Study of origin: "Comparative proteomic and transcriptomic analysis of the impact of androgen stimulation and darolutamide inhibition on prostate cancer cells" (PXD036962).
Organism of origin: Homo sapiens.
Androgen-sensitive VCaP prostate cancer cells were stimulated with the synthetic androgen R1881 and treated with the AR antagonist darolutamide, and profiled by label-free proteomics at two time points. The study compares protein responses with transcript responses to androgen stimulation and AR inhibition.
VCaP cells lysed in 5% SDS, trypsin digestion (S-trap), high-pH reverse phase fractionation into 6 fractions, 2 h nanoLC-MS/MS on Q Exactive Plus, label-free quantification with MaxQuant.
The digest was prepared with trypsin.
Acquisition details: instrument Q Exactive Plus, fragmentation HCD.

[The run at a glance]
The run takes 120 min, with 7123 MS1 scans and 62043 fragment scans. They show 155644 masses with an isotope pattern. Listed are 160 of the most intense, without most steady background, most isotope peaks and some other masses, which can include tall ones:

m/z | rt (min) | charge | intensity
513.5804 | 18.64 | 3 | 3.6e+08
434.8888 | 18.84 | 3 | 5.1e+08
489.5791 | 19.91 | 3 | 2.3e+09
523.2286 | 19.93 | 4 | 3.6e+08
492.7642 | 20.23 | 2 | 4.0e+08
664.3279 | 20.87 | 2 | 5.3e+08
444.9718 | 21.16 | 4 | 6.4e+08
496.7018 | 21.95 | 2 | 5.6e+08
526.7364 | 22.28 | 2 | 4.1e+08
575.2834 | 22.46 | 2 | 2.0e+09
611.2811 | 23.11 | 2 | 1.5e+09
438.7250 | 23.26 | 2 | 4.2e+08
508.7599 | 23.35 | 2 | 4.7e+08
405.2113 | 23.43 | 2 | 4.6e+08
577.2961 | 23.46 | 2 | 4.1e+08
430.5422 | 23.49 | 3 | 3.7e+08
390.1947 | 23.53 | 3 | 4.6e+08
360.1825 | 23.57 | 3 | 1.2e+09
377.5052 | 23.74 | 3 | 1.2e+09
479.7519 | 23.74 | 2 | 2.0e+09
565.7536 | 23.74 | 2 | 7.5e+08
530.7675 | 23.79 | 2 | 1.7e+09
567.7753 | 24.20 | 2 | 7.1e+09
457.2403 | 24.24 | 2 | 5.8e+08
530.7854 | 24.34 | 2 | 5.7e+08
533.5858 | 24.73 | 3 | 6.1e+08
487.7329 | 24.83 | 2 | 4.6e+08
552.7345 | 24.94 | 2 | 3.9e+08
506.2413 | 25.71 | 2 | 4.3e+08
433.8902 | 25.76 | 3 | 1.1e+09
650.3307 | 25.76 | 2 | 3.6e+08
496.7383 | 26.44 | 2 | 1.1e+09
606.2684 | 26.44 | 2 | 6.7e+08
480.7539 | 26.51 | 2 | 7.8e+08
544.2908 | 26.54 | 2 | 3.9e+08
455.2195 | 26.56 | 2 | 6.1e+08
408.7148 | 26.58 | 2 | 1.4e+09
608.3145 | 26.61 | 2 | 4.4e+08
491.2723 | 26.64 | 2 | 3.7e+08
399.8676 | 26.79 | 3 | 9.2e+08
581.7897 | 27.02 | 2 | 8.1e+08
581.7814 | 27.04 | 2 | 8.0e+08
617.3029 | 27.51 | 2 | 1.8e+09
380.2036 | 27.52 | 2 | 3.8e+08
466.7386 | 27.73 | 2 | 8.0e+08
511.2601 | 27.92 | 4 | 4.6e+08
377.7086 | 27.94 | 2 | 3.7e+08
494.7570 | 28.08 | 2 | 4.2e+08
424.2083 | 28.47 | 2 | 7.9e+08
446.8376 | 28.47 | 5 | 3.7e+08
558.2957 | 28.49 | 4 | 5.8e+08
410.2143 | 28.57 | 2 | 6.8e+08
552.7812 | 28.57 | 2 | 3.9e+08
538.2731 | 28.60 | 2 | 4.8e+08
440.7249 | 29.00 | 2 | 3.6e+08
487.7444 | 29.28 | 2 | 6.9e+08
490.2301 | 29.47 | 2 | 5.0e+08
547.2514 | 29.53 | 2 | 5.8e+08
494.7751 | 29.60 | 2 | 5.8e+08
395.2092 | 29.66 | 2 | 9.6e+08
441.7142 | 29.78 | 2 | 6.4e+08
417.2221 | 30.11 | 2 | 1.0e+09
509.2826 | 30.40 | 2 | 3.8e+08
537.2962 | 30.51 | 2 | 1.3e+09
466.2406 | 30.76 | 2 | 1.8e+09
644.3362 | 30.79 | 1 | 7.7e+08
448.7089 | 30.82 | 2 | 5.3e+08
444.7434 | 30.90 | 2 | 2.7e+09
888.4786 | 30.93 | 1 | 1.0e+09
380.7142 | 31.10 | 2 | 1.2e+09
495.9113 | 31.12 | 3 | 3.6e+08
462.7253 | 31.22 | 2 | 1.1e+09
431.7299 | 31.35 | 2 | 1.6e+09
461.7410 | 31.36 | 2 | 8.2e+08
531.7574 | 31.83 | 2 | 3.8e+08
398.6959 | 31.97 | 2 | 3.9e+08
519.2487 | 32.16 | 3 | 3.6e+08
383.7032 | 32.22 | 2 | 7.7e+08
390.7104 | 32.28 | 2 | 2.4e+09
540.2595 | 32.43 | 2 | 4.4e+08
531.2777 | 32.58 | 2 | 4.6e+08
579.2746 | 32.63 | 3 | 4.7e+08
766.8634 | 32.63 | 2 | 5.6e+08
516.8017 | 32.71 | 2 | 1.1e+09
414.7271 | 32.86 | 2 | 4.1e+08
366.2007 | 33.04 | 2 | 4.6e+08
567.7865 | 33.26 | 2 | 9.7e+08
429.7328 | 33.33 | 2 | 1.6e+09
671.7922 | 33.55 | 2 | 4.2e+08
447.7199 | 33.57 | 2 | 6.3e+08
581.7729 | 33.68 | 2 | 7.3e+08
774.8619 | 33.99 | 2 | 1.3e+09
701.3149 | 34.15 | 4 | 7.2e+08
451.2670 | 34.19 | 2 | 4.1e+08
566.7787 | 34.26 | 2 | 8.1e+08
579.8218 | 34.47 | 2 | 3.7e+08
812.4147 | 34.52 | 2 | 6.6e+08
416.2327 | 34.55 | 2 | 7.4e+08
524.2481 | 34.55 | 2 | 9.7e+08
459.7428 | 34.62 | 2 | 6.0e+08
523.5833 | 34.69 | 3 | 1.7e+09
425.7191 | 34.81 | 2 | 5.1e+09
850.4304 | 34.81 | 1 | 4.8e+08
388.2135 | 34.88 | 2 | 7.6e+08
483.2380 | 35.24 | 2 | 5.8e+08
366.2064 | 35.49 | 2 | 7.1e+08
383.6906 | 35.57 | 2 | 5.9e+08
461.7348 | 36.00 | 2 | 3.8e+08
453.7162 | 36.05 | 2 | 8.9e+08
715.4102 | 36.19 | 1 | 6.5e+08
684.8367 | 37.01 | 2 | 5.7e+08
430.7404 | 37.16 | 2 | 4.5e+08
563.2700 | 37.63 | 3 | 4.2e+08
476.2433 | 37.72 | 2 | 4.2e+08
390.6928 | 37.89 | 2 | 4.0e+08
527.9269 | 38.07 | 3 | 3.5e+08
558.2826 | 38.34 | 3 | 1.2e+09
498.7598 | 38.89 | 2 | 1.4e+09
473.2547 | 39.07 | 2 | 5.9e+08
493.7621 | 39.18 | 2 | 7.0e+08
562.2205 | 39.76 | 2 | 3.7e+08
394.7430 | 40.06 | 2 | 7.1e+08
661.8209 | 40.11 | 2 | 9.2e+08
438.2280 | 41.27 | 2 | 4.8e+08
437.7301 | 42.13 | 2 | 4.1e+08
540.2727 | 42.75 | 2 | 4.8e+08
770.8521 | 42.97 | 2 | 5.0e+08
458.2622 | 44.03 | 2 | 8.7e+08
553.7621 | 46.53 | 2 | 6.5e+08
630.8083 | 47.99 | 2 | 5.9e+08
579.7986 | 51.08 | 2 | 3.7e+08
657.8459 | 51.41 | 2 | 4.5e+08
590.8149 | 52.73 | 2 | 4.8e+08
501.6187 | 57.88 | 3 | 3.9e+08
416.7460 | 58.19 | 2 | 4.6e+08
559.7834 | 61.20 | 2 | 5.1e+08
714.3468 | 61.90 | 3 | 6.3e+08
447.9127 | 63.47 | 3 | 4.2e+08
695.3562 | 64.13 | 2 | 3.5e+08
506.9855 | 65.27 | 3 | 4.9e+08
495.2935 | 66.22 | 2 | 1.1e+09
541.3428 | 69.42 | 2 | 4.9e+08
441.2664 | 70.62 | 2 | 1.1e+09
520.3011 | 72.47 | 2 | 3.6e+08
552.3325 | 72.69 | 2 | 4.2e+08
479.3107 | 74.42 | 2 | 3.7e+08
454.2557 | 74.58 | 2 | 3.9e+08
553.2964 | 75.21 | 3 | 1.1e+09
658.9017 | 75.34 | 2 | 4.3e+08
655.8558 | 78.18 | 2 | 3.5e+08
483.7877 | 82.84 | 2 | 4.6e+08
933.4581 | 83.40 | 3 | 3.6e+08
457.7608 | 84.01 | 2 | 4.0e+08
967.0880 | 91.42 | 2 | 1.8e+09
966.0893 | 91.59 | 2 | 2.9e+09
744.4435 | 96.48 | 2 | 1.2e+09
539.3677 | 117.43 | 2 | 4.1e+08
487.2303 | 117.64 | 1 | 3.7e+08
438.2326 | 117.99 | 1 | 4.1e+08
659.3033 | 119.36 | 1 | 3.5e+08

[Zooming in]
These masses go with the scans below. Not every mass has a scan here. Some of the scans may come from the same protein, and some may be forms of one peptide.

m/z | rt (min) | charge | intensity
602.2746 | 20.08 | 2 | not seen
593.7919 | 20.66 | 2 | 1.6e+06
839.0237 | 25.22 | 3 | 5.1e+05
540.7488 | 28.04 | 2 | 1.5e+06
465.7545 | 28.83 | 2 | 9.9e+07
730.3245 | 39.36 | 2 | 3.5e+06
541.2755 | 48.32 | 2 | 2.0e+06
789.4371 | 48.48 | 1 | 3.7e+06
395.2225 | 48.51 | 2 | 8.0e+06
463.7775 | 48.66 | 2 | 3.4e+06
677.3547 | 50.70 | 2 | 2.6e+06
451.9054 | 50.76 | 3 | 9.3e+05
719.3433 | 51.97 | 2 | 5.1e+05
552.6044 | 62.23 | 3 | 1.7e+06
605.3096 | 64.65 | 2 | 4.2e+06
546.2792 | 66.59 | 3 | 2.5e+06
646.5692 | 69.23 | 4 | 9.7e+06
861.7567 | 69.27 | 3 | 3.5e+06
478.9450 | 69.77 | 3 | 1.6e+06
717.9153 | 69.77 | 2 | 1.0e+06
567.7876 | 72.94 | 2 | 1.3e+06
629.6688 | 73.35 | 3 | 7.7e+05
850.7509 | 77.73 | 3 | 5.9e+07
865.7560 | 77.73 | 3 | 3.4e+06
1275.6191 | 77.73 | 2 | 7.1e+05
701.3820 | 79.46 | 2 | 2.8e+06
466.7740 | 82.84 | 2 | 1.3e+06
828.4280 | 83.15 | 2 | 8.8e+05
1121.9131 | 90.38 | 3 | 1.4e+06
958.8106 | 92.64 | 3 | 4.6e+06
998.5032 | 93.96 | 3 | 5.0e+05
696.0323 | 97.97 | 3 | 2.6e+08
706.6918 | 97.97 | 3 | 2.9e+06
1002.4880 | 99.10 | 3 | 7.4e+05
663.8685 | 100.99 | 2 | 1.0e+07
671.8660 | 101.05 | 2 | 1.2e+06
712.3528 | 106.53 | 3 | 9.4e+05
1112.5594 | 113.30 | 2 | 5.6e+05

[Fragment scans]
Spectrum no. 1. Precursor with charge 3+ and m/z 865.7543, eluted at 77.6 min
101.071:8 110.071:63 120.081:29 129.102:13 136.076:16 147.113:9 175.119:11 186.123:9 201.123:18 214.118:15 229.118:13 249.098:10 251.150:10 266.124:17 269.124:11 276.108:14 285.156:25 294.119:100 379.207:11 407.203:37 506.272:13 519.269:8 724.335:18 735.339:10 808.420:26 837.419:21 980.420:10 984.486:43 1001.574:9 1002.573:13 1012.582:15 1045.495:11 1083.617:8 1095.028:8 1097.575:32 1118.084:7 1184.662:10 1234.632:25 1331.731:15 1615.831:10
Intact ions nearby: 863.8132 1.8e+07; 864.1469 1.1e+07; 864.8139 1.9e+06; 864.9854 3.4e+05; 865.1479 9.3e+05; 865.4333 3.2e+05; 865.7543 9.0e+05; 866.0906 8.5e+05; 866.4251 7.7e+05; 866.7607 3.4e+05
Putative peptide: (+27.99)-QHIVNDMNPGNLHLFINAYNSR
Confidence: very likely, 90%
Not ruled out: nothing close
Source protein: Protein NDRG1 (NDRG1, Q92597)
Fragment annotation:
mz,ion
175.119,y1
724.335,y6
837.419,y7
984.486,y8
1097.575,y9
1234.632,y10
1615.831,y14
808.420,y14++
1045.495,y18++
1095.028,y19++
294.119,b2
407.203,b3
506.272,b4
735.339,b6
980.420,b8
276.108,b2-H2O
266.124,a2
379.207,a3
186.123,int VN-CO
214.118,int VN
251.150,int HI
269.124,int NPG
285.156,int GNL
519.269,int PGNLH
101.071,Imm-Q
110.071,Imm-H
120.081,Imm-F
136.076,Imm-Y

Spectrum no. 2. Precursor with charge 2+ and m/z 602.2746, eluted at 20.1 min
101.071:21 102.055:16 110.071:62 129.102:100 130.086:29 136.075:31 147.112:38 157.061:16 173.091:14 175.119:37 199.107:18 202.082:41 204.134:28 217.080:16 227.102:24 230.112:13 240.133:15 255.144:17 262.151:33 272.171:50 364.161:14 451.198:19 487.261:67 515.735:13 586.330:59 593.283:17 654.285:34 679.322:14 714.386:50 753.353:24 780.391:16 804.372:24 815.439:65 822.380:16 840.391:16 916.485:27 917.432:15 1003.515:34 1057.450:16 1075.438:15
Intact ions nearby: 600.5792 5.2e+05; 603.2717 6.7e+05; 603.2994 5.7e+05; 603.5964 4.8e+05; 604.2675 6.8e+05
Putative peptide: (-17.03)-QRQEEVSC(+57.02)GK
Confidence: near certain, 99%
Not ruled out: nothing close
Source protein: NEDD4-binding protein 2 (N4BP2, Q86UW6)
Fragment annotation:
mz,ion
147.112,y1
204.134,y2
364.161,y3
451.198,y4
654.285,b5
753.353,b6
840.391,b7
1057.450,b9
129.102,y1-H2O
130.086,y1-NH3
822.380,b7-H2O
101.071,Imm-Q
102.055,Imm-E
Likely also present: SNSTTQVSQPR, charge 2, m/z 602.80; its peaks: y1 175.119, b2 202.082, y2 272.171, y4 487.261, y5 586.330, y6 714.386, y7 815.439, y8 916.485, y9 1003.515

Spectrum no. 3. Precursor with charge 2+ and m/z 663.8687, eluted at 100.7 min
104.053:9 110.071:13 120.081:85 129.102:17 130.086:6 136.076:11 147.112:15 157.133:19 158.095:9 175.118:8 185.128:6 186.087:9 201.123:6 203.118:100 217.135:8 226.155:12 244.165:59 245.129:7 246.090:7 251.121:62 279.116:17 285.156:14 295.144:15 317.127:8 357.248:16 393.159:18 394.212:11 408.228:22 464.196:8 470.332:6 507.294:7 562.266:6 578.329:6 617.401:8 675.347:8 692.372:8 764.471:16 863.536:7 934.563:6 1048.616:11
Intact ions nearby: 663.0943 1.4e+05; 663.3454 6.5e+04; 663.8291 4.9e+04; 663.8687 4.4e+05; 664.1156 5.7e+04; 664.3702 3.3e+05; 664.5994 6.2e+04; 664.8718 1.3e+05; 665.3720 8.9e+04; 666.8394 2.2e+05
Putative peptide: FMNAVFFLLPK
Confidence: near certain, 99%
Not ruled out: nothing close
Source protein: DNA-dependent protein kinase catalytic subunit (PRKDC, P78527)
Fragment annotation:
mz,ion
147.112,y1
244.165,y2
357.248,y3
470.332,y4
617.401,y5
764.471,y6
863.536,y7
1048.616,y9
279.116,b2
393.159,b3
464.196,b4
129.102,y1-H2O
130.086,y1-NH3
226.155,y2-H2O
251.121,a2
186.087,int NA
246.090,int MN
285.156,int NAV
295.144,int FF
317.127,int MNA
394.212,int VFF
408.228,int FFL
507.294,int VFFL
104.053,Imm-M
120.081,Imm-F

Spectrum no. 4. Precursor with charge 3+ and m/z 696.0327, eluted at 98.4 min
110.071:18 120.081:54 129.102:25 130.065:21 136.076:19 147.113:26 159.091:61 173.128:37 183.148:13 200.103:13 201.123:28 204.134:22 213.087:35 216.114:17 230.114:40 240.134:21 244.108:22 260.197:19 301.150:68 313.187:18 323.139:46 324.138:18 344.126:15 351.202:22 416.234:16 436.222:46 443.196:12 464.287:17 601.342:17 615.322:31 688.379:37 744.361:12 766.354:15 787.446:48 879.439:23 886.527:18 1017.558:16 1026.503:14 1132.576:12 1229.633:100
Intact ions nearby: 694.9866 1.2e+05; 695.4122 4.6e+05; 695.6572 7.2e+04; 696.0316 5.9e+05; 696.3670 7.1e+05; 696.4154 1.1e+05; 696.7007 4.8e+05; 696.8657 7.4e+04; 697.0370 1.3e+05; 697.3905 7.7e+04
Putative peptide: ISGWTQALPDMVVSHLFGK
Confidence: near certain, 99%
Not ruled out: nothing close
Source protein: Protein NDRG1 (NDRG1, Q92597)
Fragment annotation:
mz,ion
147.113,y1
204.134,y2
351.202,y3
464.287,y4
601.342,y5
688.379,y6
787.446,y7
886.527,y8
1017.558,y9
1132.576,y10
1229.633,y11
615.322,y11++
201.123,b2
744.361,b7
129.102,y1-H2O
240.134,b3-H2O
173.128,a2
200.103,int QA
213.087,int PD
216.114,int GW-CO
230.114,int TQ
244.108,int GW
301.150,int TQA
313.187,int QAL
344.126,int PDM
443.196,int PDMV
110.071,Imm-H
120.081,Imm-F
159.091,Imm-W

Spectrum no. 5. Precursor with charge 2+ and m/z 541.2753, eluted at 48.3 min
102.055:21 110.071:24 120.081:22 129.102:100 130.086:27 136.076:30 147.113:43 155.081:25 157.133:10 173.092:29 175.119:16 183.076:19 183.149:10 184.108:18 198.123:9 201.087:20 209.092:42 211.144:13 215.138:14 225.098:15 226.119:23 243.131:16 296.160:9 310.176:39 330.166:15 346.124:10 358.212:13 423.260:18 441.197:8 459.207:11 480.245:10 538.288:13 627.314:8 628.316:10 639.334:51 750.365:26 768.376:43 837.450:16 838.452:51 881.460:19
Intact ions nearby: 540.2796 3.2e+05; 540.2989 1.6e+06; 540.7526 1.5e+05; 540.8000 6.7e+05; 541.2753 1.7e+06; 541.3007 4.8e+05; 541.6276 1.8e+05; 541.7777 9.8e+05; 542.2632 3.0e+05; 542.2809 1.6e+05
Putative peptide: EALETDLYK
Confidence: near certain, 99%
Not ruled out: nothing close
Source protein: DNA repair protein XRCC4 (XRCC4, Q13426)
Fragment annotation:
mz,ion
147.113,y1
310.176,y2
423.260,y3
538.288,y4
639.334,y5
768.376,y6
881.460,y7
201.087,b2
129.102,y1-H2O
130.086,y1-NH3
750.365,y6-H2O
183.076,b2-H2O
296.160,b3-H2O
102.055,a1
173.092,a2
330.166,int TDL
346.124,int ETD
459.207,int LETD
136.076,Imm-Y

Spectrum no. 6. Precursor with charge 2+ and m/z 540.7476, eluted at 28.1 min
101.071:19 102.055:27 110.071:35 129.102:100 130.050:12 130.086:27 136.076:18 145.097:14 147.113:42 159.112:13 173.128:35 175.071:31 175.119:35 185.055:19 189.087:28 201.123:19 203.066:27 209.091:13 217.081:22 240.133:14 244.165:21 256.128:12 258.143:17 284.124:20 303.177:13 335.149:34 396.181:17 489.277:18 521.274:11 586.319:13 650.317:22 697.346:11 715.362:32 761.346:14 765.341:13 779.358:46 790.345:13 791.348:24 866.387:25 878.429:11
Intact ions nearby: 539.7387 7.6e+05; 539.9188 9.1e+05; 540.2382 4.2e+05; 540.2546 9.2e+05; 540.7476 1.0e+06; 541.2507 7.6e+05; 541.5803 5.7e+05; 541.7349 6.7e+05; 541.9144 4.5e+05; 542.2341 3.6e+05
Putative peptide: DSVEENM(+15.99)LK
Confidence: near certain, 99%
Not ruled out: nothing close
Source protein: Helicase-like transcription factor (HLTF, Q14527)
Fragment annotation:
mz,ion
147.113,y1
521.274,y4
650.317,y5
779.358,y6
878.429,y7
203.066,b2
129.102,y1-H2O
130.086,y1-NH3
586.319,y5-CH4SO
715.362,y6-CH4SO
761.346,y6-H2O
185.055,b2-H2O
284.124,b3-H2O
175.071,a2
102.055,Imm-E

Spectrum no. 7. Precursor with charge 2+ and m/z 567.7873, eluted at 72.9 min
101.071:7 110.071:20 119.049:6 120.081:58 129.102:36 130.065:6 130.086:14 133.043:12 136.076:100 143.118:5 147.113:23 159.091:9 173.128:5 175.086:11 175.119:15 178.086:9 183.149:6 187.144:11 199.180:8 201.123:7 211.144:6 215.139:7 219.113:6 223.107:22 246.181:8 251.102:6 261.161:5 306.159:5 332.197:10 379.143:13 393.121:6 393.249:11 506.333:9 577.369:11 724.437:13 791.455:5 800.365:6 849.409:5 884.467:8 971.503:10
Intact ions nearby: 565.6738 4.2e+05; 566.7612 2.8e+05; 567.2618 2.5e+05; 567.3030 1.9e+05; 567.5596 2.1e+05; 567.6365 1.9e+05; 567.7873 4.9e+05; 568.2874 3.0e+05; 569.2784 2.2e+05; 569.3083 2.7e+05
Putative peptide: YSC(+57.02)FALFVK
Confidence: near certain, 99%
Not ruled out: nothing close
Source protein: DNA-dependent protein kinase catalytic subunit (PRKDC, P78527)
Fragment annotation:
mz,ion
147.113,y1
246.181,y2
393.249,y3
506.333,y4
577.369,y5
724.437,y6
884.467,y7
971.503,y8
251.102,b2
129.102,y1-H2O
130.086,y1-NH3
393.121,b3-H2O
223.107,a2
219.113,int FA
261.161,int LF
332.197,int FAL
379.143,int C(+57.02)FA
120.081,Imm-F
133.043,Imm-C(cam)
136.076,Imm-Y

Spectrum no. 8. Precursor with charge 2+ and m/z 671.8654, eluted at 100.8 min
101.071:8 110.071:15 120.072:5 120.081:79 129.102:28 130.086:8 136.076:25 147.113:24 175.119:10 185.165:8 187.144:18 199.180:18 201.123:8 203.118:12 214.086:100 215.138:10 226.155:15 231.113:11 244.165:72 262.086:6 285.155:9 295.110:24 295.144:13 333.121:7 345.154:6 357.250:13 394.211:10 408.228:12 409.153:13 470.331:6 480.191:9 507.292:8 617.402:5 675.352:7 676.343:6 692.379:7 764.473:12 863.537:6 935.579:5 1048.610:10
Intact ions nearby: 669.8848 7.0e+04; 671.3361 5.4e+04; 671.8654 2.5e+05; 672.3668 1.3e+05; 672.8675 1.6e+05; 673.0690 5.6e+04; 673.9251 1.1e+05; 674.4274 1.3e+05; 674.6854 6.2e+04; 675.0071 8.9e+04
Against scan 3, the neutral mass is about 15.99 Da heavier. Recurring here: that scan's y1, y2, y3, y4, y5, y6, y7 and y9. Moved by the same mass: scan 3's b2 to 295.110, b3 to 409.153, b4 to 480.191.
Putative peptide: FM(+15.99)NAVFFLLPK
Confidence: near certain, 99%
Not ruled out: nothing close
Source protein: DNA-dependent protein kinase catalytic subunit (PRKDC, P78527)
Fragment annotation:
mz,ion
147.113,y1
244.165,y2
357.250,y3
470.331,y4
617.402,y5
764.473,y6
863.537,y7
1048.610,y9
295.110,b2
409.153,b3
480.191,b4
129.102,y1-H2O
130.086,y1-NH3
226.155,y2-H2O
231.113,b2-CH4SO
345.154,b3-CH4SO
262.086,int M(+15.99)N
285.155,int NAV
295.144,int FF
333.121,int M(+15.99)NA
394.211,int VFF
408.228,int FFL
507.292,int VFFL
120.081,Imm-F

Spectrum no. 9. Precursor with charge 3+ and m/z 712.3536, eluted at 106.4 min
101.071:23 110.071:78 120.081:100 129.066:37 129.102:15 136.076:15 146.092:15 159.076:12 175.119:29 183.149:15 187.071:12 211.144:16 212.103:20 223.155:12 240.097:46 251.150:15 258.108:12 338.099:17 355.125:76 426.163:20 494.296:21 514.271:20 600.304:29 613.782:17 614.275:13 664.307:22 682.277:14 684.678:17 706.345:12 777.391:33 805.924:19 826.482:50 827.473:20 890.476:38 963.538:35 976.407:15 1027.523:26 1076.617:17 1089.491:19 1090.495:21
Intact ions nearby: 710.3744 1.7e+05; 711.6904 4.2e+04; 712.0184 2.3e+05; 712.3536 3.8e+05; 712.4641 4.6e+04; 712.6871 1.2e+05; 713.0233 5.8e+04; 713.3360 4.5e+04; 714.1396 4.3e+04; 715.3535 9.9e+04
Putative peptide: no peptide assigned

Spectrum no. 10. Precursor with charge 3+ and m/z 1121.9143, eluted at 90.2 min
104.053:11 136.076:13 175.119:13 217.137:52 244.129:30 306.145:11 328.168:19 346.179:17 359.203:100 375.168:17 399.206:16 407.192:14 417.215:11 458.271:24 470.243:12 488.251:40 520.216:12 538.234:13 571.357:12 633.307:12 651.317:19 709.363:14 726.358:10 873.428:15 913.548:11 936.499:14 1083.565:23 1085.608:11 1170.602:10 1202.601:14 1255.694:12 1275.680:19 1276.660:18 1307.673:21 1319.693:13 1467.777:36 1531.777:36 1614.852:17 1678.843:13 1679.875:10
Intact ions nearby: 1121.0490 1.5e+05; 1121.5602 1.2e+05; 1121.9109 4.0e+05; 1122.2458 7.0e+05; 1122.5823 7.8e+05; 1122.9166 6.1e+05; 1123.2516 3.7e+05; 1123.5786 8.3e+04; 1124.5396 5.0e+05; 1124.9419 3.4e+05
Putative peptide: MITAAYVPLPTYHNLFPDSM(+15.99)TATQLLVPSR
Confidence: very likely, 90%
Not ruled out: nothing close
Source protein: RNA-binding protein 39 (RBM39, Q14498)
Fragment annotation:
mz,ion
175.119,y1
359.203,y3
458.271,y4
571.357,y5
913.548,y8
1319.693,y12
1531.777,y14
1678.843,y15
1202.601,y21++
1307.673,y23++
346.179,b3
417.215,b4
488.251,b5
651.317,b6
1255.694,y12-CH4SO
1467.777,y14-CH4SO
1614.852,y15-CH4SO
1170.602,y21-CH4SO++
328.168,b3-H2O
399.206,b4-H2O
470.243,b5-H2O
633.307,b6-H2O
217.137,a2
244.129,int TAA
306.145,int AAY
407.192,int TAAY
709.363,int PLPTYH
726.358,int PTYHNL
104.053,Imm-M
136.076,Imm-Y

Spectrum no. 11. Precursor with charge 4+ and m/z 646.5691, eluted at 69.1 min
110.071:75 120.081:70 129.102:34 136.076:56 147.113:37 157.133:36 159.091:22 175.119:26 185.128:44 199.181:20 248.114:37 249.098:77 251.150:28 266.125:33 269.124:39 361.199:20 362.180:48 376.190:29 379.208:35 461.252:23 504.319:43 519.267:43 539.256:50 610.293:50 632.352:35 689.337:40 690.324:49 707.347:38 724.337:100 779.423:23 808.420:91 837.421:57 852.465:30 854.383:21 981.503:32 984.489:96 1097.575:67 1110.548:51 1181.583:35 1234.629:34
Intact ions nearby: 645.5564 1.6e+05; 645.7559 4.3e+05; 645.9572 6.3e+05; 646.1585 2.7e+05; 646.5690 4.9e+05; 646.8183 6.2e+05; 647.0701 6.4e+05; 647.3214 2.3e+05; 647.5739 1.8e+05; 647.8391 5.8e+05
Against scan 1, the neutral mass is about 11.99 Da lighter. Shared peaks include scan 1's y1, y6, y7, y8, y9, y10 and y14++.
Putative peptide: QHIVNDM(+15.99)NPGNLHLFINAYNSR
Confidence: near certain, 99%
Not ruled out: nothing close
Source protein: Protein NDRG1 (NDRG1, Q92597)
Fragment annotation:
mz,ion
175.119,y1
376.190,y3
539.256,y4
610.293,y5
724.337,y6
837.421,y7
984.489,y8
1097.575,y9
1234.629,y10
808.420,y14++
266.125,b2
379.208,b3
707.347,b6
854.383,b7
248.114,b2-H2O
249.098,b2-NH3
361.199,b3-H2O
362.180,b3-NH3
461.252,b4-NH3
689.337,b6-H2O
690.324,b6-NH3
251.150,int HI
269.124,int NPG
519.267,int PGNLH
632.352,int PGNLHL
110.071,Imm-H
120.081,Imm-F
136.076,Imm-Y

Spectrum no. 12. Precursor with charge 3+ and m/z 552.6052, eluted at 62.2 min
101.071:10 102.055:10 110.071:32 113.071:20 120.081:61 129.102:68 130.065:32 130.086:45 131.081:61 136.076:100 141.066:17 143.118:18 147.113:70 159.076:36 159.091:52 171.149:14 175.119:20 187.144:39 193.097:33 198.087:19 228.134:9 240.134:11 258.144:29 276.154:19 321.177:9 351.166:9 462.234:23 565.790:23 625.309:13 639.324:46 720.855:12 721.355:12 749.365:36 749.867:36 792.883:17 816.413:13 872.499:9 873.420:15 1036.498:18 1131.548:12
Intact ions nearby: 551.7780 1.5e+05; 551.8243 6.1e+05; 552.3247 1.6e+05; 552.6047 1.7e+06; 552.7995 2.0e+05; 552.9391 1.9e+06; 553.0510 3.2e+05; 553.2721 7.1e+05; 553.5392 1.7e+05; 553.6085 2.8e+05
Putative peptide: ASGYFTRPWQWEK
Confidence: near certain, 99%
Not ruled out: nothing close
Source protein: Serine hydrolase RBBP9 (RBBP9, O75884)
Fragment annotation:
mz,ion
147.113,y1
276.154,y2
462.234,y3
873.420,y6
565.790,y8++
639.324,y9++
720.855,y10++
749.365,y11++
792.883,y12++
159.076,b2
129.102,y1-H2O
130.086,y1-NH3
258.144,y2-H2O
141.066,b2-H2O
198.087,b3-H2O
131.081,a2
101.071,Imm-Q
102.055,Imm-E
120.081,Imm-F
136.076,Imm-Y
159.091,Imm-W
721.355,y10++ isotope
749.867,y11++ isotope

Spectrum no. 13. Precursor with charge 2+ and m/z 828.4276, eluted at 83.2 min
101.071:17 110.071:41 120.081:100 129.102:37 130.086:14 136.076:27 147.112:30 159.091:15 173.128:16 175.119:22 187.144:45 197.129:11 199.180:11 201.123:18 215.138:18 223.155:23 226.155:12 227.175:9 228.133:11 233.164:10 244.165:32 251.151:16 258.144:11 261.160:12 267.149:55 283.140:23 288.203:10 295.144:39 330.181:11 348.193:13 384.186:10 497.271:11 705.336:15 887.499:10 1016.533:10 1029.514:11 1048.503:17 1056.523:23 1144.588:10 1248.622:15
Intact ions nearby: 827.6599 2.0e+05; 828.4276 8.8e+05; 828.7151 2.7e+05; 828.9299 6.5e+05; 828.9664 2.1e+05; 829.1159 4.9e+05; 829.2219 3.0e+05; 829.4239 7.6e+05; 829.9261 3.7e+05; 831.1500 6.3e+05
Putative peptide: FFLSINW(+31.99)QDVVQK
Confidence: long shot, 35%
Not ruled out: nothing close
Source protein: RAC-beta serine/threonine-protein kinase (AKT2, P31751), if the peptide is right
Fragment annotation:
mz,ion
147.112,y1
1048.503,y8
1248.622,y10
295.144,b2
129.102,y1-H2O
130.086,y1-NH3
258.144,y2-NH3
267.149,a2
330.181,int FLS-H2O
348.193,int FLS
101.071,Imm-Q
120.081,Imm-F
159.091,Imm-W

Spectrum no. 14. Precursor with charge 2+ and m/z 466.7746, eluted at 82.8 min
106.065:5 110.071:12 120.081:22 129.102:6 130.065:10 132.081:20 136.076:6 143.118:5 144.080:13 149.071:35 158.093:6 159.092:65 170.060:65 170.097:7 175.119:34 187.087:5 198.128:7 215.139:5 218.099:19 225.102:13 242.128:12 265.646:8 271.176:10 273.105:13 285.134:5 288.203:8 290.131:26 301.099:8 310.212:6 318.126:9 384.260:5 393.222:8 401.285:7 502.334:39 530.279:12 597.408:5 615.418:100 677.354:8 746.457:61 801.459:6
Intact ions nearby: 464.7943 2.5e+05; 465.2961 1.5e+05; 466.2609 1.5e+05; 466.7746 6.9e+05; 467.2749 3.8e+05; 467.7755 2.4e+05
Putative peptide: WMLTLLR
Confidence: near certain, 99%
Not ruled out: nothing close
Source protein: PGAP2-interacting protein (CWH43, Q9H720)
Fragment annotation:
mz,ion
175.119,y1
288.203,y2
401.285,y3
502.334,y4
615.418,y5
746.457,y6
318.126,b2
158.093,y1-NH3
271.176,y2-NH3
384.260,y3-NH3
597.408,y5-H2O
290.131,a2
215.139,int LT
159.092,Imm-W

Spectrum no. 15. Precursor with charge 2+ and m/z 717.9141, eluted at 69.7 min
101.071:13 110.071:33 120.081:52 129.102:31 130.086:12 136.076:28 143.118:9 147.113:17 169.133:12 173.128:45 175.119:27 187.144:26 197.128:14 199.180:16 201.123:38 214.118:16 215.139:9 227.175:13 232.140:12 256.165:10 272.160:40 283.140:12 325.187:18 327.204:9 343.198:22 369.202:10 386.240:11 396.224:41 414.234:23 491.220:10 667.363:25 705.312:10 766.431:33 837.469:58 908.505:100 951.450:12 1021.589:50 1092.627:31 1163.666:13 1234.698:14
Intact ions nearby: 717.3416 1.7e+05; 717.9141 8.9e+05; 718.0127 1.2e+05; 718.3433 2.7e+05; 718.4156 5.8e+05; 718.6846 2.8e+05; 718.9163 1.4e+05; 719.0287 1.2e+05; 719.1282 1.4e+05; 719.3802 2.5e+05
Putative peptide: SIAAAIAAVNALHGR
Confidence: near certain, 99%
Not ruled out: nothing close
Source protein: RNA-binding protein 39 (RBM39, Q14498)
Fragment annotation:
mz,ion
175.119,y1
232.140,y2
369.202,y3
667.363,y6
766.431,y7
837.469,y8
908.505,y9
1021.589,y10
1092.627,y11
1163.666,y12
1234.698,y13
201.123,b2
272.160,b3
343.198,b4
414.234,b5
325.187,b4-H2O
396.224,b5-H2O
173.128,a2
386.240,a5
214.118,int VN
256.165,int IAA
327.204,int IAAA
110.071,Imm-H

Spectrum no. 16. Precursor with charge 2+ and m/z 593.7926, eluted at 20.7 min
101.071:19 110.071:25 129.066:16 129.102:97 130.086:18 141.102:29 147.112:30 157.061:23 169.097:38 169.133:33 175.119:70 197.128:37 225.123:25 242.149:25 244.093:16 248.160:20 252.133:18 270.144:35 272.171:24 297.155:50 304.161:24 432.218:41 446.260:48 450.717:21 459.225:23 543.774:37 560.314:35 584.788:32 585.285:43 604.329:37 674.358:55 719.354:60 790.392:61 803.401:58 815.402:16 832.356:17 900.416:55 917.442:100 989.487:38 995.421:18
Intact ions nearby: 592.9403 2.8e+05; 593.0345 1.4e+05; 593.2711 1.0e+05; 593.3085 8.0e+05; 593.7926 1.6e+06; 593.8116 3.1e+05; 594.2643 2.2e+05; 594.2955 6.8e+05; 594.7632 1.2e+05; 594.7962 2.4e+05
Putative peptide: (+27.99)-QLNENKQER
Confidence: very likely, 85%
Not ruled out: nothing close
Source protein: Splicing factor U2AF 65 kDa subunit (U2AF2, P26368)
Fragment annotation:
mz,ion
175.119,y1
304.161,y2
432.218,y3
560.314,y4
674.358,y5
803.401,y6
917.442,y7
459.225,y7++
157.061,b1
270.144,b2
900.416,y7-NH3
252.133,b2-H2O
129.066,a1
242.149,a2
584.788,precursor-H2O++
585.285,precursor-NH3++
244.093,int NE
101.071,Imm-Q

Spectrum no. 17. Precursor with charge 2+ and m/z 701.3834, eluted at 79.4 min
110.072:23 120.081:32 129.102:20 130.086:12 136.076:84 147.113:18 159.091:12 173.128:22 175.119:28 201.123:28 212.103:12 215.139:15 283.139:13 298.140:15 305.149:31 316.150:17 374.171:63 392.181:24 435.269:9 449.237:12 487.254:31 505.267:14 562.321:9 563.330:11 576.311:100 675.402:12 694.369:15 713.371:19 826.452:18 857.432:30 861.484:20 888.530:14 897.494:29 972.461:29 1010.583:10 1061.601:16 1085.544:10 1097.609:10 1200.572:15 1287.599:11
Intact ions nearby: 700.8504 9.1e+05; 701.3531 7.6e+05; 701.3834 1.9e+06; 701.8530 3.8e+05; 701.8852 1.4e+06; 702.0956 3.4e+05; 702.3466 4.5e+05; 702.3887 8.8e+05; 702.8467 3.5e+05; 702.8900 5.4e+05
Putative peptide: (+27.99)-LYSLALHPNAFK
Confidence: very likely, 85%
Not ruled out: nothing close
Source protein: DNA-dependent protein kinase catalytic subunit (PRKDC, P78527)
Fragment annotation:
mz,ion
147.113,y1
713.371,y6
897.494,y8
1010.583,y9
1097.609,y10
305.149,b2
392.181,b3
505.267,b4
576.311,b5
826.452,b7
129.102,y1-H2O
130.086,y1-NH3
374.171,b3-H2O
487.254,b4-H2O
173.128,int SL-CO
201.123,int SL
212.103,int PN
283.139,int PNA
435.269,int LALH
110.072,Imm-H
120.081,Imm-F
136.076,Imm-Y

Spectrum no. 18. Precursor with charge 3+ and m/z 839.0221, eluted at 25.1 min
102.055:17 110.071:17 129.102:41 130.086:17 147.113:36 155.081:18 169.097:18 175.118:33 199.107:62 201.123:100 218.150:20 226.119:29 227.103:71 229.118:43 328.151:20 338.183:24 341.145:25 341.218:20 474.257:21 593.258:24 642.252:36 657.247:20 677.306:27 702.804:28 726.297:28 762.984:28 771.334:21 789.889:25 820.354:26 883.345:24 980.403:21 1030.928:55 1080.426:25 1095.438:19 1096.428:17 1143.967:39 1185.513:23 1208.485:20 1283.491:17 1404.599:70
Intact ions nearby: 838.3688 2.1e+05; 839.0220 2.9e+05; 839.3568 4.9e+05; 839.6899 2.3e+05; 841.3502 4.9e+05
Putative peptide: VEPETSSDEHPVQC(+57.02)QENSDEAK
Confidence: very likely, 90%
Not ruled out: nothing close
Source protein: DNA-binding protein RFX7 (RFX7, Q2KHR2)
Fragment annotation:
mz,ion
147.113,y1
218.150,y2
1080.426,y9
1404.599,y12
702.804,y12++
771.334,y13++
980.403,y17++
1030.928,y18++
1095.438,y19++
1143.967,y20++
762.984,y20+++
229.118,b2
1208.485,b11
129.102,y1-H2O
130.086,y1-NH3
201.123,a2
199.107,int EP-CO
227.103,int EP
328.151,int PET
102.055,Imm-E
110.071,Imm-H

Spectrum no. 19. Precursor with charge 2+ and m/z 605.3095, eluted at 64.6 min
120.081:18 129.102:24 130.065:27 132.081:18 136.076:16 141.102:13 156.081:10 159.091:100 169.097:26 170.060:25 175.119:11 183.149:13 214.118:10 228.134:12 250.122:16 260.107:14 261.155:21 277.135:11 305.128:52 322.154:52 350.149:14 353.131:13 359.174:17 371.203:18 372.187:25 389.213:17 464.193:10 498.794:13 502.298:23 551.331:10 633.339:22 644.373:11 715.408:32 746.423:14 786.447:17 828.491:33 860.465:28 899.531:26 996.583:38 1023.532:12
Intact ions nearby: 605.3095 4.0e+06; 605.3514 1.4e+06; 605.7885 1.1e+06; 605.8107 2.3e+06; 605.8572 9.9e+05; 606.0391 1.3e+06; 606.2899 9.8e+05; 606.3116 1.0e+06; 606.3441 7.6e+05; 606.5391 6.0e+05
Putative peptide: WYNLMIQNK
Confidence: near certain, 99%
Not ruled out: nothing close
Source protein: Succinate-semialdehyde dehydrogenase, mitochondrial (ALDH5A1, P51649)
Fragment annotation:
mz,ion
261.155,y2
389.213,y3
502.298,y4
633.339,y5
746.423,y6
860.465,y7
1023.532,y8
350.149,b2
464.193,b3
129.102,y1-H2O
371.203,y3-H2O
372.187,y3-NH3
322.154,a2
228.134,int NL
359.174,int NLM
136.076,Imm-Y
159.091,Imm-W

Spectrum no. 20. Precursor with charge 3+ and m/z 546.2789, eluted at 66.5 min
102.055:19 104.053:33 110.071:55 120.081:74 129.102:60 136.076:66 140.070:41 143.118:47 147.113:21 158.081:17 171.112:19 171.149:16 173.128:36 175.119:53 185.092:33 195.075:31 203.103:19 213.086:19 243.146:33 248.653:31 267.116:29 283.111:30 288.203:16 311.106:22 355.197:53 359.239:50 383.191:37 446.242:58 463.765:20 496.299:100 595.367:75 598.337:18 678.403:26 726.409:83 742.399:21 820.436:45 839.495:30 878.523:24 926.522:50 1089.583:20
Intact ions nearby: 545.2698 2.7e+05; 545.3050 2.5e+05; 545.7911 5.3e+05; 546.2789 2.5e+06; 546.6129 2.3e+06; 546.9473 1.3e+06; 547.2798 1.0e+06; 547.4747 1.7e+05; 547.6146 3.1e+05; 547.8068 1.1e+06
Putative peptide: ETGLM(+15.99)YSIMVHALR
Confidence: near certain, 99%
Not ruled out: nothing close
Source protein: DNA-dependent protein kinase catalytic subunit (PRKDC, P78527)
Fragment annotation:
mz,ion
175.119,y1
288.203,y2
359.239,y3
496.299,y4
248.653,y4++
595.367,y5
726.409,y6
839.495,y7
926.522,y8
463.765,y8++
1089.583,y9
355.197,y6-NH3++
213.086,b2-H2O
383.191,b4-H2O
102.055,a1
203.103,a2
143.118,int GL-CO
171.112,int GL
283.111,int M(+15.99)Y-CO
311.106,int M(+15.99)Y
104.053,Imm-M
110.071,Imm-H
136.076,Imm-Y

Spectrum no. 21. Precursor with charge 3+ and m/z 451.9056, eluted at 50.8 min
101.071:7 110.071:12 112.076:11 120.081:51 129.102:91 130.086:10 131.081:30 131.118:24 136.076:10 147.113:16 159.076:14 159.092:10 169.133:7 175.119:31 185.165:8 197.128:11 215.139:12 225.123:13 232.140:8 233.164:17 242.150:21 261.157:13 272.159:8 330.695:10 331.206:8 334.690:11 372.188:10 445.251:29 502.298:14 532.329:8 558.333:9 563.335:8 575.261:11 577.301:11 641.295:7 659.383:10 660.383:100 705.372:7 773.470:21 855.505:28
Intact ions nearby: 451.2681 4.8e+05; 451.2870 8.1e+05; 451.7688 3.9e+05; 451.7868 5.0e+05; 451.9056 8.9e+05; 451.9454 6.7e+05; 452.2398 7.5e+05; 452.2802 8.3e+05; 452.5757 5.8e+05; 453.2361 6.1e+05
Putative peptide: KWYNLM(+15.99)IQNK
Confidence: very likely, 90%
Not ruled out: nothing close
Source protein: Succinate-semialdehyde dehydrogenase, mitochondrial (ALDH5A1, P51649)
Fragment annotation:
mz,ion
147.113,y1
261.157,y2
131.081,y2++
502.298,y4
705.372,b5
129.102,y1-H2O
130.086,y1-NH3
372.188,y3-NH3
575.261,b4-NH3
101.071,Imm-Q
136.076,Imm-Y
159.092,Imm-W

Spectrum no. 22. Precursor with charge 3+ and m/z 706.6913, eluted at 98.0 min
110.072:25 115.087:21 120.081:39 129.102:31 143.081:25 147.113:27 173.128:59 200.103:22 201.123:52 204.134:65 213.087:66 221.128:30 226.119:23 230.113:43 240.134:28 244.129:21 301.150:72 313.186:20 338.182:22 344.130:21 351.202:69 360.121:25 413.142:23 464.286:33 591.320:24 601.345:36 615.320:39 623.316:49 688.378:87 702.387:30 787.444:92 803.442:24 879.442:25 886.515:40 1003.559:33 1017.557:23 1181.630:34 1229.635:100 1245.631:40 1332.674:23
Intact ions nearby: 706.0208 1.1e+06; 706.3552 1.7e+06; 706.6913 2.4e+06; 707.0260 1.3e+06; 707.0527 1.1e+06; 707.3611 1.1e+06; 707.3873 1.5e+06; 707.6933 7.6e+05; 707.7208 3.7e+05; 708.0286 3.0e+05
Compared with scan 4, the neutral mass is about 31.98 Da heavier. The peaks in common include scan 4's y4, y5, y6, y7, y8, y9, y11 and y11++.
Putative peptide: ISGW(+31.99)TQALPDMVVSHLFGK
Confidence: very likely, 85%
Not ruled out: nothing close
Source protein: Protein NDRG1 (NDRG1, Q92597)
Fragment annotation:
mz,ion
147.113,y1
204.134,y2
351.202,y3
464.286,y4
601.345,y5
688.378,y6
787.444,y7
886.515,y8
1017.557,y9
1229.635,y11
615.320,y11++
201.123,b2
129.102,y1-H2O
240.134,b3-H2O
173.128,a2
200.103,int QA
213.087,int PD
230.113,int TQ
301.150,int TQA
313.186,int QAL
338.182,int SHL
344.130,int PDM
110.072,Imm-H
120.081,Imm-F

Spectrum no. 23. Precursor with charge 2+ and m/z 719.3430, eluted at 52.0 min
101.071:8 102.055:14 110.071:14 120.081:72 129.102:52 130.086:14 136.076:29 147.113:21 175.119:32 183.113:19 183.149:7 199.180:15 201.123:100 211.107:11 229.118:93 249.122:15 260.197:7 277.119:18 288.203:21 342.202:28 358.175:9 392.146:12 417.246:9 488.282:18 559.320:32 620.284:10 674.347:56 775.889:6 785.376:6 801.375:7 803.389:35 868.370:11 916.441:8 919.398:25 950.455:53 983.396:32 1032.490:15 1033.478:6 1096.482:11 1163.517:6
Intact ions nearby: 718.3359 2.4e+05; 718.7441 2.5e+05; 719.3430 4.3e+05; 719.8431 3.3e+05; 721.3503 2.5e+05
Putative peptide: DLLLN(+0.98)TM(+15.99)SQEEK
Confidence: near certain, 99%
Not ruled out: nothing close
Source protein: DNA-dependent protein kinase catalytic subunit (PRKDC, P78527)
Fragment annotation:
mz,ion
147.113,y1
620.284,y5
868.370,y7
983.396,y8
1096.482,y9
229.118,b2
342.202,b3
1033.478,b9
129.102,y1-H2O
130.086,y1-NH3
919.398,y8-CH4SO
1032.490,y9-CH4SO
211.107,b2-H2O
801.375,b7-NH3
201.123,a2
101.071,Imm-Q
102.055,Imm-E

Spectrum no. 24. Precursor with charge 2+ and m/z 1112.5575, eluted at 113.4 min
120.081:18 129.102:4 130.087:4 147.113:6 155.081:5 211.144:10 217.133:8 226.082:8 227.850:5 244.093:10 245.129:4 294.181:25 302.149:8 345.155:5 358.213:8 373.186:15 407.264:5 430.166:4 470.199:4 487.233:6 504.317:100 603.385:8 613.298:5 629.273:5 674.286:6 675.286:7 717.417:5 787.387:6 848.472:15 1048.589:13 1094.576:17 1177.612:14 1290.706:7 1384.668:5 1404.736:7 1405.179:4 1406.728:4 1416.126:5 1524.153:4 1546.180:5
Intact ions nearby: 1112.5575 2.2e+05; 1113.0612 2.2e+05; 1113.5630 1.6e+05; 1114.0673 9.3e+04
Putative peptide: ENFGPFQNLESLMNVPLFK
Confidence: near certain, 99%
Not ruled out: nothing close
Source protein: Transcription elongation factor, mitochondrial (TEFM, Q96QE5)
Fragment annotation:
mz,ion
147.113,y1
294.181,y2
407.264,y3
504.317,y4
603.385,y5
717.417,y6
848.472,y7
1048.589,y9
1177.612,y10
1290.706,y11
1404.736,y12
244.093,b2
129.102,y1-H2O
130.087,y1-NH3
226.082,b2-H2O
430.166,b4-H2O
674.286,b6-H2O
675.286,b6-NH3
155.081,int GP
211.144,int PL
217.133,int PF-CO
245.129,int PF
302.149,int FGP
358.213,int PLF
373.186,int PFQ
487.233,int PFQN
120.081,Imm-F

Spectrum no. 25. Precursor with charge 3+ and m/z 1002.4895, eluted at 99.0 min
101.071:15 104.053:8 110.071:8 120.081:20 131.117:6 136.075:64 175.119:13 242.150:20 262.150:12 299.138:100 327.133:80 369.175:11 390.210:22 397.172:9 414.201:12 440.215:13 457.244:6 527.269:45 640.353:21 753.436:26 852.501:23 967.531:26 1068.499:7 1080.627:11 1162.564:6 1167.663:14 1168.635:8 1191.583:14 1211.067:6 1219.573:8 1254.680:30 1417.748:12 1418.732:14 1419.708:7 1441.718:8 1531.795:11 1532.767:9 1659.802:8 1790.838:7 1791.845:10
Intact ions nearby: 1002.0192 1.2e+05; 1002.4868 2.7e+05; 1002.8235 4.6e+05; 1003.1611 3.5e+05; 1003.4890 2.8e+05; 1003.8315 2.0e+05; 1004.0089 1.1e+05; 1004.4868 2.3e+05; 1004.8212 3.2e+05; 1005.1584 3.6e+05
Putative peptide: YYIQNGIQSFMQN(+0.98)YSSIDVLLHQSR
Confidence: toss-up, 45%
Not ruled out: YYIQN(+0.98)GIQSFMQNYSSIDVLLHQSR - long shot, 35%; YYIQNGIQ(+0.98)SFMQNYSSIDVLLHQSR - long shot, 10%; YYIQNGIQSFMQ(+0.98)NYSSIDVLLHQSR - long shot, 5%
The site of the modification is ambiguous.
Source protein: DNA-dependent protein kinase catalytic subunit (PRKDC, P78527)
Fragment annotation, taking the likeliest candidate:
mz,ion
175.119,y1
262.150,y2
390.210,y3
527.269,y4
640.353,y5
753.436,y6
852.501,y7
967.531,y8
1080.627,y9
1167.663,y10
1254.680,y11
1417.748,y12
1532.767,y13
1791.845,y15
1162.564,y20++
327.133,b2
440.215,b3
1068.499,y18-H2O++
1211.067,y21-NH3++
299.138,a2
242.150,int IQ
101.071,Imm-Q
104.053,Imm-M
110.071,Imm-H
120.081,Imm-F
136.075,Imm-Y

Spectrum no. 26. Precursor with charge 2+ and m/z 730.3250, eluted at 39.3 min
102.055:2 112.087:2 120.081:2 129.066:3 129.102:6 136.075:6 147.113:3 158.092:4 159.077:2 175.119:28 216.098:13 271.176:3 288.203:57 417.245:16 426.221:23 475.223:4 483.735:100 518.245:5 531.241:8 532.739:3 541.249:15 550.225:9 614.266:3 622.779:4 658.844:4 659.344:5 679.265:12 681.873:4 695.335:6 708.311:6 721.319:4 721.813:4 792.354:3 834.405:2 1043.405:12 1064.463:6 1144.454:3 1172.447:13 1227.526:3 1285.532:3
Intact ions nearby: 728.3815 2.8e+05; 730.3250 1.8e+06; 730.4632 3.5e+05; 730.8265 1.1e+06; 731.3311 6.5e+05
Putative peptide: TNYN(+0.98)DRYDEIR
Confidence: near certain, 99%
Not ruled out: nothing close
Source protein: Large ribosomal subunit protein eL8 (RPL7A, P62424)
Fragment annotation:
mz,ion
175.119,y1
288.203,y2
417.245,y3
695.335,y5
426.221,y6++
483.735,y7++
541.249,y8++
622.779,y9++
216.098,b2
1043.405,b8
1172.447,b9
1285.532,b10
158.092,y1-NH3
271.176,y2-NH3
834.405,y6-NH3
475.223,y7-NH3++
1064.463,y8-NH3
532.739,y8-NH3++
1227.526,y9-NH3
614.266,y9-NH3++
1144.454,a9
721.319,precursor-H2O++
721.813,precursor-NH3++
550.225,int YN(+0.98)DR
102.055,Imm-E
112.087,Imm-R-NH3
136.075,Imm-Y

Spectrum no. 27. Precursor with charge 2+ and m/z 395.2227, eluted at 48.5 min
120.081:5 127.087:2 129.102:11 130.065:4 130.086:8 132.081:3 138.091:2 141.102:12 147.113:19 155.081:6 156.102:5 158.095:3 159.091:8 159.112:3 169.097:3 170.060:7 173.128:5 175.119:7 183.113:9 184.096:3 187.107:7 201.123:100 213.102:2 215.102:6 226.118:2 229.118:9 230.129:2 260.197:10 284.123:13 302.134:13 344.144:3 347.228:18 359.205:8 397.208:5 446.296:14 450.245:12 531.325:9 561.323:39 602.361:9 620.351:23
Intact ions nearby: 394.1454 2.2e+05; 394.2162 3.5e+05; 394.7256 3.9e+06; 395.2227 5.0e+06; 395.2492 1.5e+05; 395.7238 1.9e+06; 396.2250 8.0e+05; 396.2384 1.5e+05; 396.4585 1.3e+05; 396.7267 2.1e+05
Putative peptide: DLDVSIK
Confidence: near certain, 99%
Not ruled out: nothing close
Source protein: AP-1 complex subunit gamma-1 (AP1G1, O43747)
Fragment annotation:
mz,ion
147.113,y1
260.197,y2
347.228,y3
446.296,y4
561.323,y5
229.118,b2
344.144,b3
129.102,y1-H2O
130.086,y1-NH3
201.123,a2
159.112,int VS-CO
169.097,int VS-H2O
187.107,int VS
215.102,int DV
284.123,int DVS-H2O
302.134,int DVS

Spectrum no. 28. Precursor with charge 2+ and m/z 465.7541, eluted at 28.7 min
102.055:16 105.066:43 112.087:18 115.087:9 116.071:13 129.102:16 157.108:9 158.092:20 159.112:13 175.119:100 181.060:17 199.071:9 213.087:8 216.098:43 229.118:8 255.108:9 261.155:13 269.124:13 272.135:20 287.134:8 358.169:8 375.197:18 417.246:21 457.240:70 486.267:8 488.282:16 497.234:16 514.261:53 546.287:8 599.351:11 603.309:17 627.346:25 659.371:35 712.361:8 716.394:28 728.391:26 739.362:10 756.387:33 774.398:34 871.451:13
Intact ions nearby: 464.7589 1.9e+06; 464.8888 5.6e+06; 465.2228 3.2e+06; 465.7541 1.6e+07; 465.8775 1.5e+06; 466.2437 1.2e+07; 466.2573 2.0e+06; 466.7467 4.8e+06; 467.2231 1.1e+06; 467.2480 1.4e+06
Putative peptide: RDLEIER
Confidence: very likely, 95%
Not ruled out: nothing close
Source protein: Protein NDRG1 (NDRG1, Q92597) (or a close relative)
Fragment annotation:
mz,ion
175.119,y1
417.246,y3
546.287,y4
659.371,y5
774.398,y6
272.135,b2
514.261,b4
627.346,b5
756.387,b6
157.108,y1-H2O
158.092,y1-NH3
287.134,y2-NH3
255.108,b2-NH3
497.234,b4-NH3
739.362,b6-NH3
486.267,a4
599.351,a5
728.391,a6
457.240,precursor-NH3++
229.118,int DL
102.055,Imm-E
112.087,Imm-R-NH3

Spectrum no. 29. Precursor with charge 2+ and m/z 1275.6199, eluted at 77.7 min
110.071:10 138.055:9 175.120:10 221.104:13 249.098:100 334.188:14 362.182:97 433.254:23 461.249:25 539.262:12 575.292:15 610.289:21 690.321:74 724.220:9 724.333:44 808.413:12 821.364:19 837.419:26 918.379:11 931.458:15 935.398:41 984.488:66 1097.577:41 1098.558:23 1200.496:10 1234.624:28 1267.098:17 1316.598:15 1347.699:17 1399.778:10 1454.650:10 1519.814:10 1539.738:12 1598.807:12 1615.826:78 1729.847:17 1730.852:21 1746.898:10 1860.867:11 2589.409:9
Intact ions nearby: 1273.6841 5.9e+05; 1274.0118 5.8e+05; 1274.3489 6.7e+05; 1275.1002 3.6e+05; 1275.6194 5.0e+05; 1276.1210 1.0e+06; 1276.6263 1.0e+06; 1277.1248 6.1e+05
Against scan 11, this peptide measures about 33.02 Da lighter. Shared peaks include scan 11's y4, y5, y6, y7, y8, y9, y10 and y14++. Moved by the same mass: that scan's b7 to 821.364.
Putative peptide: (-17.03)-QHIVNDMNPGNLHLFINAYNSR
Confidence: near certain, 99%
Not ruled out: nothing close
Source protein: Protein NDRG1 (NDRG1, Q92597)
Fragment annotation:
mz,ion
175.120,y1
539.262,y4
610.289,y5
724.333,y6
837.419,y7
984.488,y8
1097.577,y9
1234.624,y10
1347.699,y11
1615.826,y14
808.413,y14++
1729.847,y15
249.098,b2
362.182,b3
461.249,b4
575.292,b5
690.321,b6
821.364,b7
935.398,b8
1316.598,b12
1598.807,y14-NH3
918.379,b8-NH3
221.104,a2
334.188,a3
433.254,a4
1267.098,precursor-NH3++
110.071,Imm-H
1730.852,y15 isotope

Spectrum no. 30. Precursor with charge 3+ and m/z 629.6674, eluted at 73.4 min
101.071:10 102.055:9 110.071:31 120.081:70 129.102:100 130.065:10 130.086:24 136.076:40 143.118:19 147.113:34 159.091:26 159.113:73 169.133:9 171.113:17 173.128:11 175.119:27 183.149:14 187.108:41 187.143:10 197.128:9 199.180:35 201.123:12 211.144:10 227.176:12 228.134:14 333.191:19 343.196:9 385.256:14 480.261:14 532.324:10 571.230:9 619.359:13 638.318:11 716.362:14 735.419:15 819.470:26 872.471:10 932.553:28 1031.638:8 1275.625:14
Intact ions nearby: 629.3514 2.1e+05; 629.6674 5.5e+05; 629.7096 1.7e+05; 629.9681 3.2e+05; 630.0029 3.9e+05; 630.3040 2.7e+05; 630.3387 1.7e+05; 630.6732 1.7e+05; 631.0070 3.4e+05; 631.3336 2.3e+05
Putative peptide: SVVGIGVSGQMHGVVFWK
Confidence: near certain, 99%
Not ruled out: nothing close
Source protein: Sedoheptulokinase (SHPK, Q9UHJ6)
Fragment annotation:
mz,ion
147.113,y1
333.191,y2
480.261,y3
735.419,y6
872.471,y7
1275.625,y11
638.318,y11++
716.362,y13++
187.108,b2
343.196,b4
129.102,y1-H2O
130.086,y1-NH3
159.113,a2
143.118,int GI-CO
171.113,int GI
228.134,int GIG
101.071,Imm-Q
110.071,Imm-H
120.081,Imm-F
159.091,Imm-W

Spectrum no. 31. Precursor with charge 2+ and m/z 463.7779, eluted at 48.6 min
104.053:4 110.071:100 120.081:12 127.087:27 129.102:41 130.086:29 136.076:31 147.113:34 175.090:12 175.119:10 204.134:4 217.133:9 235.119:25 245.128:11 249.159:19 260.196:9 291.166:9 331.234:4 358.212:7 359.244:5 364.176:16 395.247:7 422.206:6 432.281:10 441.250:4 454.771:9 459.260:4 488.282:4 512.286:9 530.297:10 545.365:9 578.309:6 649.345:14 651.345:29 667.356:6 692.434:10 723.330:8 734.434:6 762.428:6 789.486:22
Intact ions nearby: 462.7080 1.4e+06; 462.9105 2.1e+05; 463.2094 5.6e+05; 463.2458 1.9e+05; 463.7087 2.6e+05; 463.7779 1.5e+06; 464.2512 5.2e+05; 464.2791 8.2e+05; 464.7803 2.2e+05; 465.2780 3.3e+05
Putative peptide: HPFLTALK
Confidence: near certain, 99%
Not ruled out: nothing close
Source protein: RAC-beta serine/threonine-protein kinase (AKT2, P31751) (or a close relative)
Fragment annotation:
mz,ion
147.113,y1
260.196,y2
331.234,y3
432.281,y4
545.365,y5
692.434,y6
789.486,y7
395.247,y7++
235.119,b2
667.356,b6
129.102,y1-H2O
130.086,y1-NH3
364.176,b3-H2O
578.309,b5-H2O
649.345,b6-H2O
762.428,b7-H2O
454.771,precursor-H2O++
217.133,int PF-CO
245.128,int PF
358.212,int PFL
459.260,int PFLT
530.297,int PFLTA
110.071,Imm-H
120.081,Imm-F

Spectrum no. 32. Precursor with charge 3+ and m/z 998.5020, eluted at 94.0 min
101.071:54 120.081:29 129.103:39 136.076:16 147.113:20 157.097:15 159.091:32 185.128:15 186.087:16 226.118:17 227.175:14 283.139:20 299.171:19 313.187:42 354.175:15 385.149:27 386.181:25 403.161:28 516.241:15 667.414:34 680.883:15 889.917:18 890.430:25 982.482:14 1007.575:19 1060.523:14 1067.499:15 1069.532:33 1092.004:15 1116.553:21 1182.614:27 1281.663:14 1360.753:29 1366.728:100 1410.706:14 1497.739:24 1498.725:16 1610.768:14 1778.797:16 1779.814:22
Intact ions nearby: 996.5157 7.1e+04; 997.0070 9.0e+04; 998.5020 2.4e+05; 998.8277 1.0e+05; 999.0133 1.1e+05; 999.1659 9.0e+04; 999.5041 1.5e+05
Putative peptide: LAQIEGVVPFGANNAFTM(+15.99)PLHMTFWGK isolated at M+1
Confidence: toss-up, 55%
Not ruled out: nothing close
Source protein: Helicase-like transcription factor (HLTF, Q14527), if the peptide is right
Fragment annotation:
mz,ion
147.113,y1
1116.553,y9
1092.004,y19++
185.128,b2
313.187,b3
129.103,y1-H2O
101.071,Imm-Q
120.081,Imm-F
159.091,Imm-W

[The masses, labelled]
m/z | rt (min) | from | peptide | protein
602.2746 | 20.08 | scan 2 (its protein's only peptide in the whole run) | (-17.03)-QRQEEVSC(+57.02)GK | N4BP2 (rests on one peptide)
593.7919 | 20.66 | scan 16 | (+27.99)-QLNENKQER | U2AF2
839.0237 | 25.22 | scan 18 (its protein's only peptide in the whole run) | VEPETSSDEHPVQC(+57.02)QENSDEAK | RFX7 (rests on one peptide)
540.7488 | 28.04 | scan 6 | DSVEENM(+15.99)LK | HLTF
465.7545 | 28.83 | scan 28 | RDLEIER | NDRG1 (or a close relative)
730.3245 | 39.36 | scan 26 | TNYN(+0.98)DRYDEIR | RPL7A
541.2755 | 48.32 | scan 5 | EALETDLYK | XRCC4
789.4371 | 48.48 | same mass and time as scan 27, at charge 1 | DLDVSIK | AP1G1
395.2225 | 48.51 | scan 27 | DLDVSIK | AP1G1
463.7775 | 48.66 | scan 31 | HPFLTALK | AKT2 (or a close relative)
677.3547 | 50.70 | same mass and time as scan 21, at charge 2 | KWYNLM(+15.99)IQNK | ALDH5A1
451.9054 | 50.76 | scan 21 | KWYNLM(+15.99)IQNK | ALDH5A1
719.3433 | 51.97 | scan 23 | DLLLN(+0.98)TM(+15.99)SQEEK | PRKDC
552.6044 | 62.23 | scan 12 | ASGYFTRPWQWEK | RBBP9
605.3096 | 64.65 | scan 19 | WYNLMIQNK | ALDH5A1
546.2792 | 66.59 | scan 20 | ETGLM(+15.99)YSIMVHALR | PRKDC
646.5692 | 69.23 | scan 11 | QHIVNDM(+15.99)NPGNLHLFINAYNSR | NDRG1
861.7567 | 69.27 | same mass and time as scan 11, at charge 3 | QHIVNDM(+15.99)NPGNLHLFINAYNSR | NDRG1
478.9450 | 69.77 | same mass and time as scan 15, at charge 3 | SIAAAIAAVNALHGR | RBM39
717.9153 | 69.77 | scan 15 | SIAAAIAAVNALHGR | RBM39
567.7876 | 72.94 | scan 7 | YSC(+57.02)FALFVK | PRKDC
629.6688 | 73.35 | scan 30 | SVVGIGVSGQMHGVVFWK | SHPK
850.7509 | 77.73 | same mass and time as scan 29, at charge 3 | (-17.03)-QHIVNDMNPGNLHLFINAYNSR | NDRG1
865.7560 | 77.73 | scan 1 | (+27.99)-QHIVNDMNPGNLHLFINAYNSR | NDRG1
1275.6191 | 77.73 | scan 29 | (-17.03)-QHIVNDMNPGNLHLFINAYNSR | NDRG1
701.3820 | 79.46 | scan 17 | (+27.99)-LYSLALHPNAFK | PRKDC
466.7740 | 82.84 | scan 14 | WMLTLLR | CWH43
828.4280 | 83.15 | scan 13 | FFLSINW(+31.99)QDVVQK (only a guess) | AKT2, if the peptide is right
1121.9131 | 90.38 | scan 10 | MITAAYVPLPTYHNLFPDSM(+15.99)TATQLLVPSR | RBM39
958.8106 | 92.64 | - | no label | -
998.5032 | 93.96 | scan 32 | LAQIEGVVPFGANNAFTM(+15.99)PLHMTFWGK isolated at M+1 (uncertain) | HLTF, if the peptide is right
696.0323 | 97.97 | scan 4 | ISGWTQALPDMVVSHLFGK | NDRG1
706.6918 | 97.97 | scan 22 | ISGW(+31.99)TQALPDMVVSHLFGK | NDRG1
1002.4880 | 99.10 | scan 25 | YYIQNGIQSFMQN(+0.98)YSSIDVLLHQSR (site uncertain) | PRKDC
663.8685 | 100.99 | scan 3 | FMNAVFFLLPK | PRKDC
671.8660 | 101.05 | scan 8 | FM(+15.99)NAVFFLLPK | PRKDC
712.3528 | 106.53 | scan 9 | no label | -
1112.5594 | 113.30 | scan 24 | ENFGPFQNLESLMNVPLFK | TEFM

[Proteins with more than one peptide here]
- Scans 1, 4, 11, 22, 28 and 29: 3 peptides of Protein NDRG1 (NDRG1, Q92597). These scans cover residues 180-198 and 213-241 of its 394 residues. 1 of the peptides could also come from a close relative.
- Scans 3, 7, 8, 17, 20, 23 and 25: 6 peptides of DNA-dependent protein kinase catalytic subunit (PRKDC, P78527). These scans cover residues 701-709, 1063-1074, 2378-2388, 3101-3125, 3814-3825 and 3976-3989 of its 4128 residues.
- Scans 10 and 15: 2 peptides of RNA-binding protein 39 (RBM39, Q14498). These scans cover residues 480-494 and 500-529 of its 530 residues.
- Scans 19 and 21: 2 peptides of Succinate-semialdehyde dehydrogenase, mitochondrial (ALDH5A1, P51649). These scans cover residues 126-135 of its 535 residues.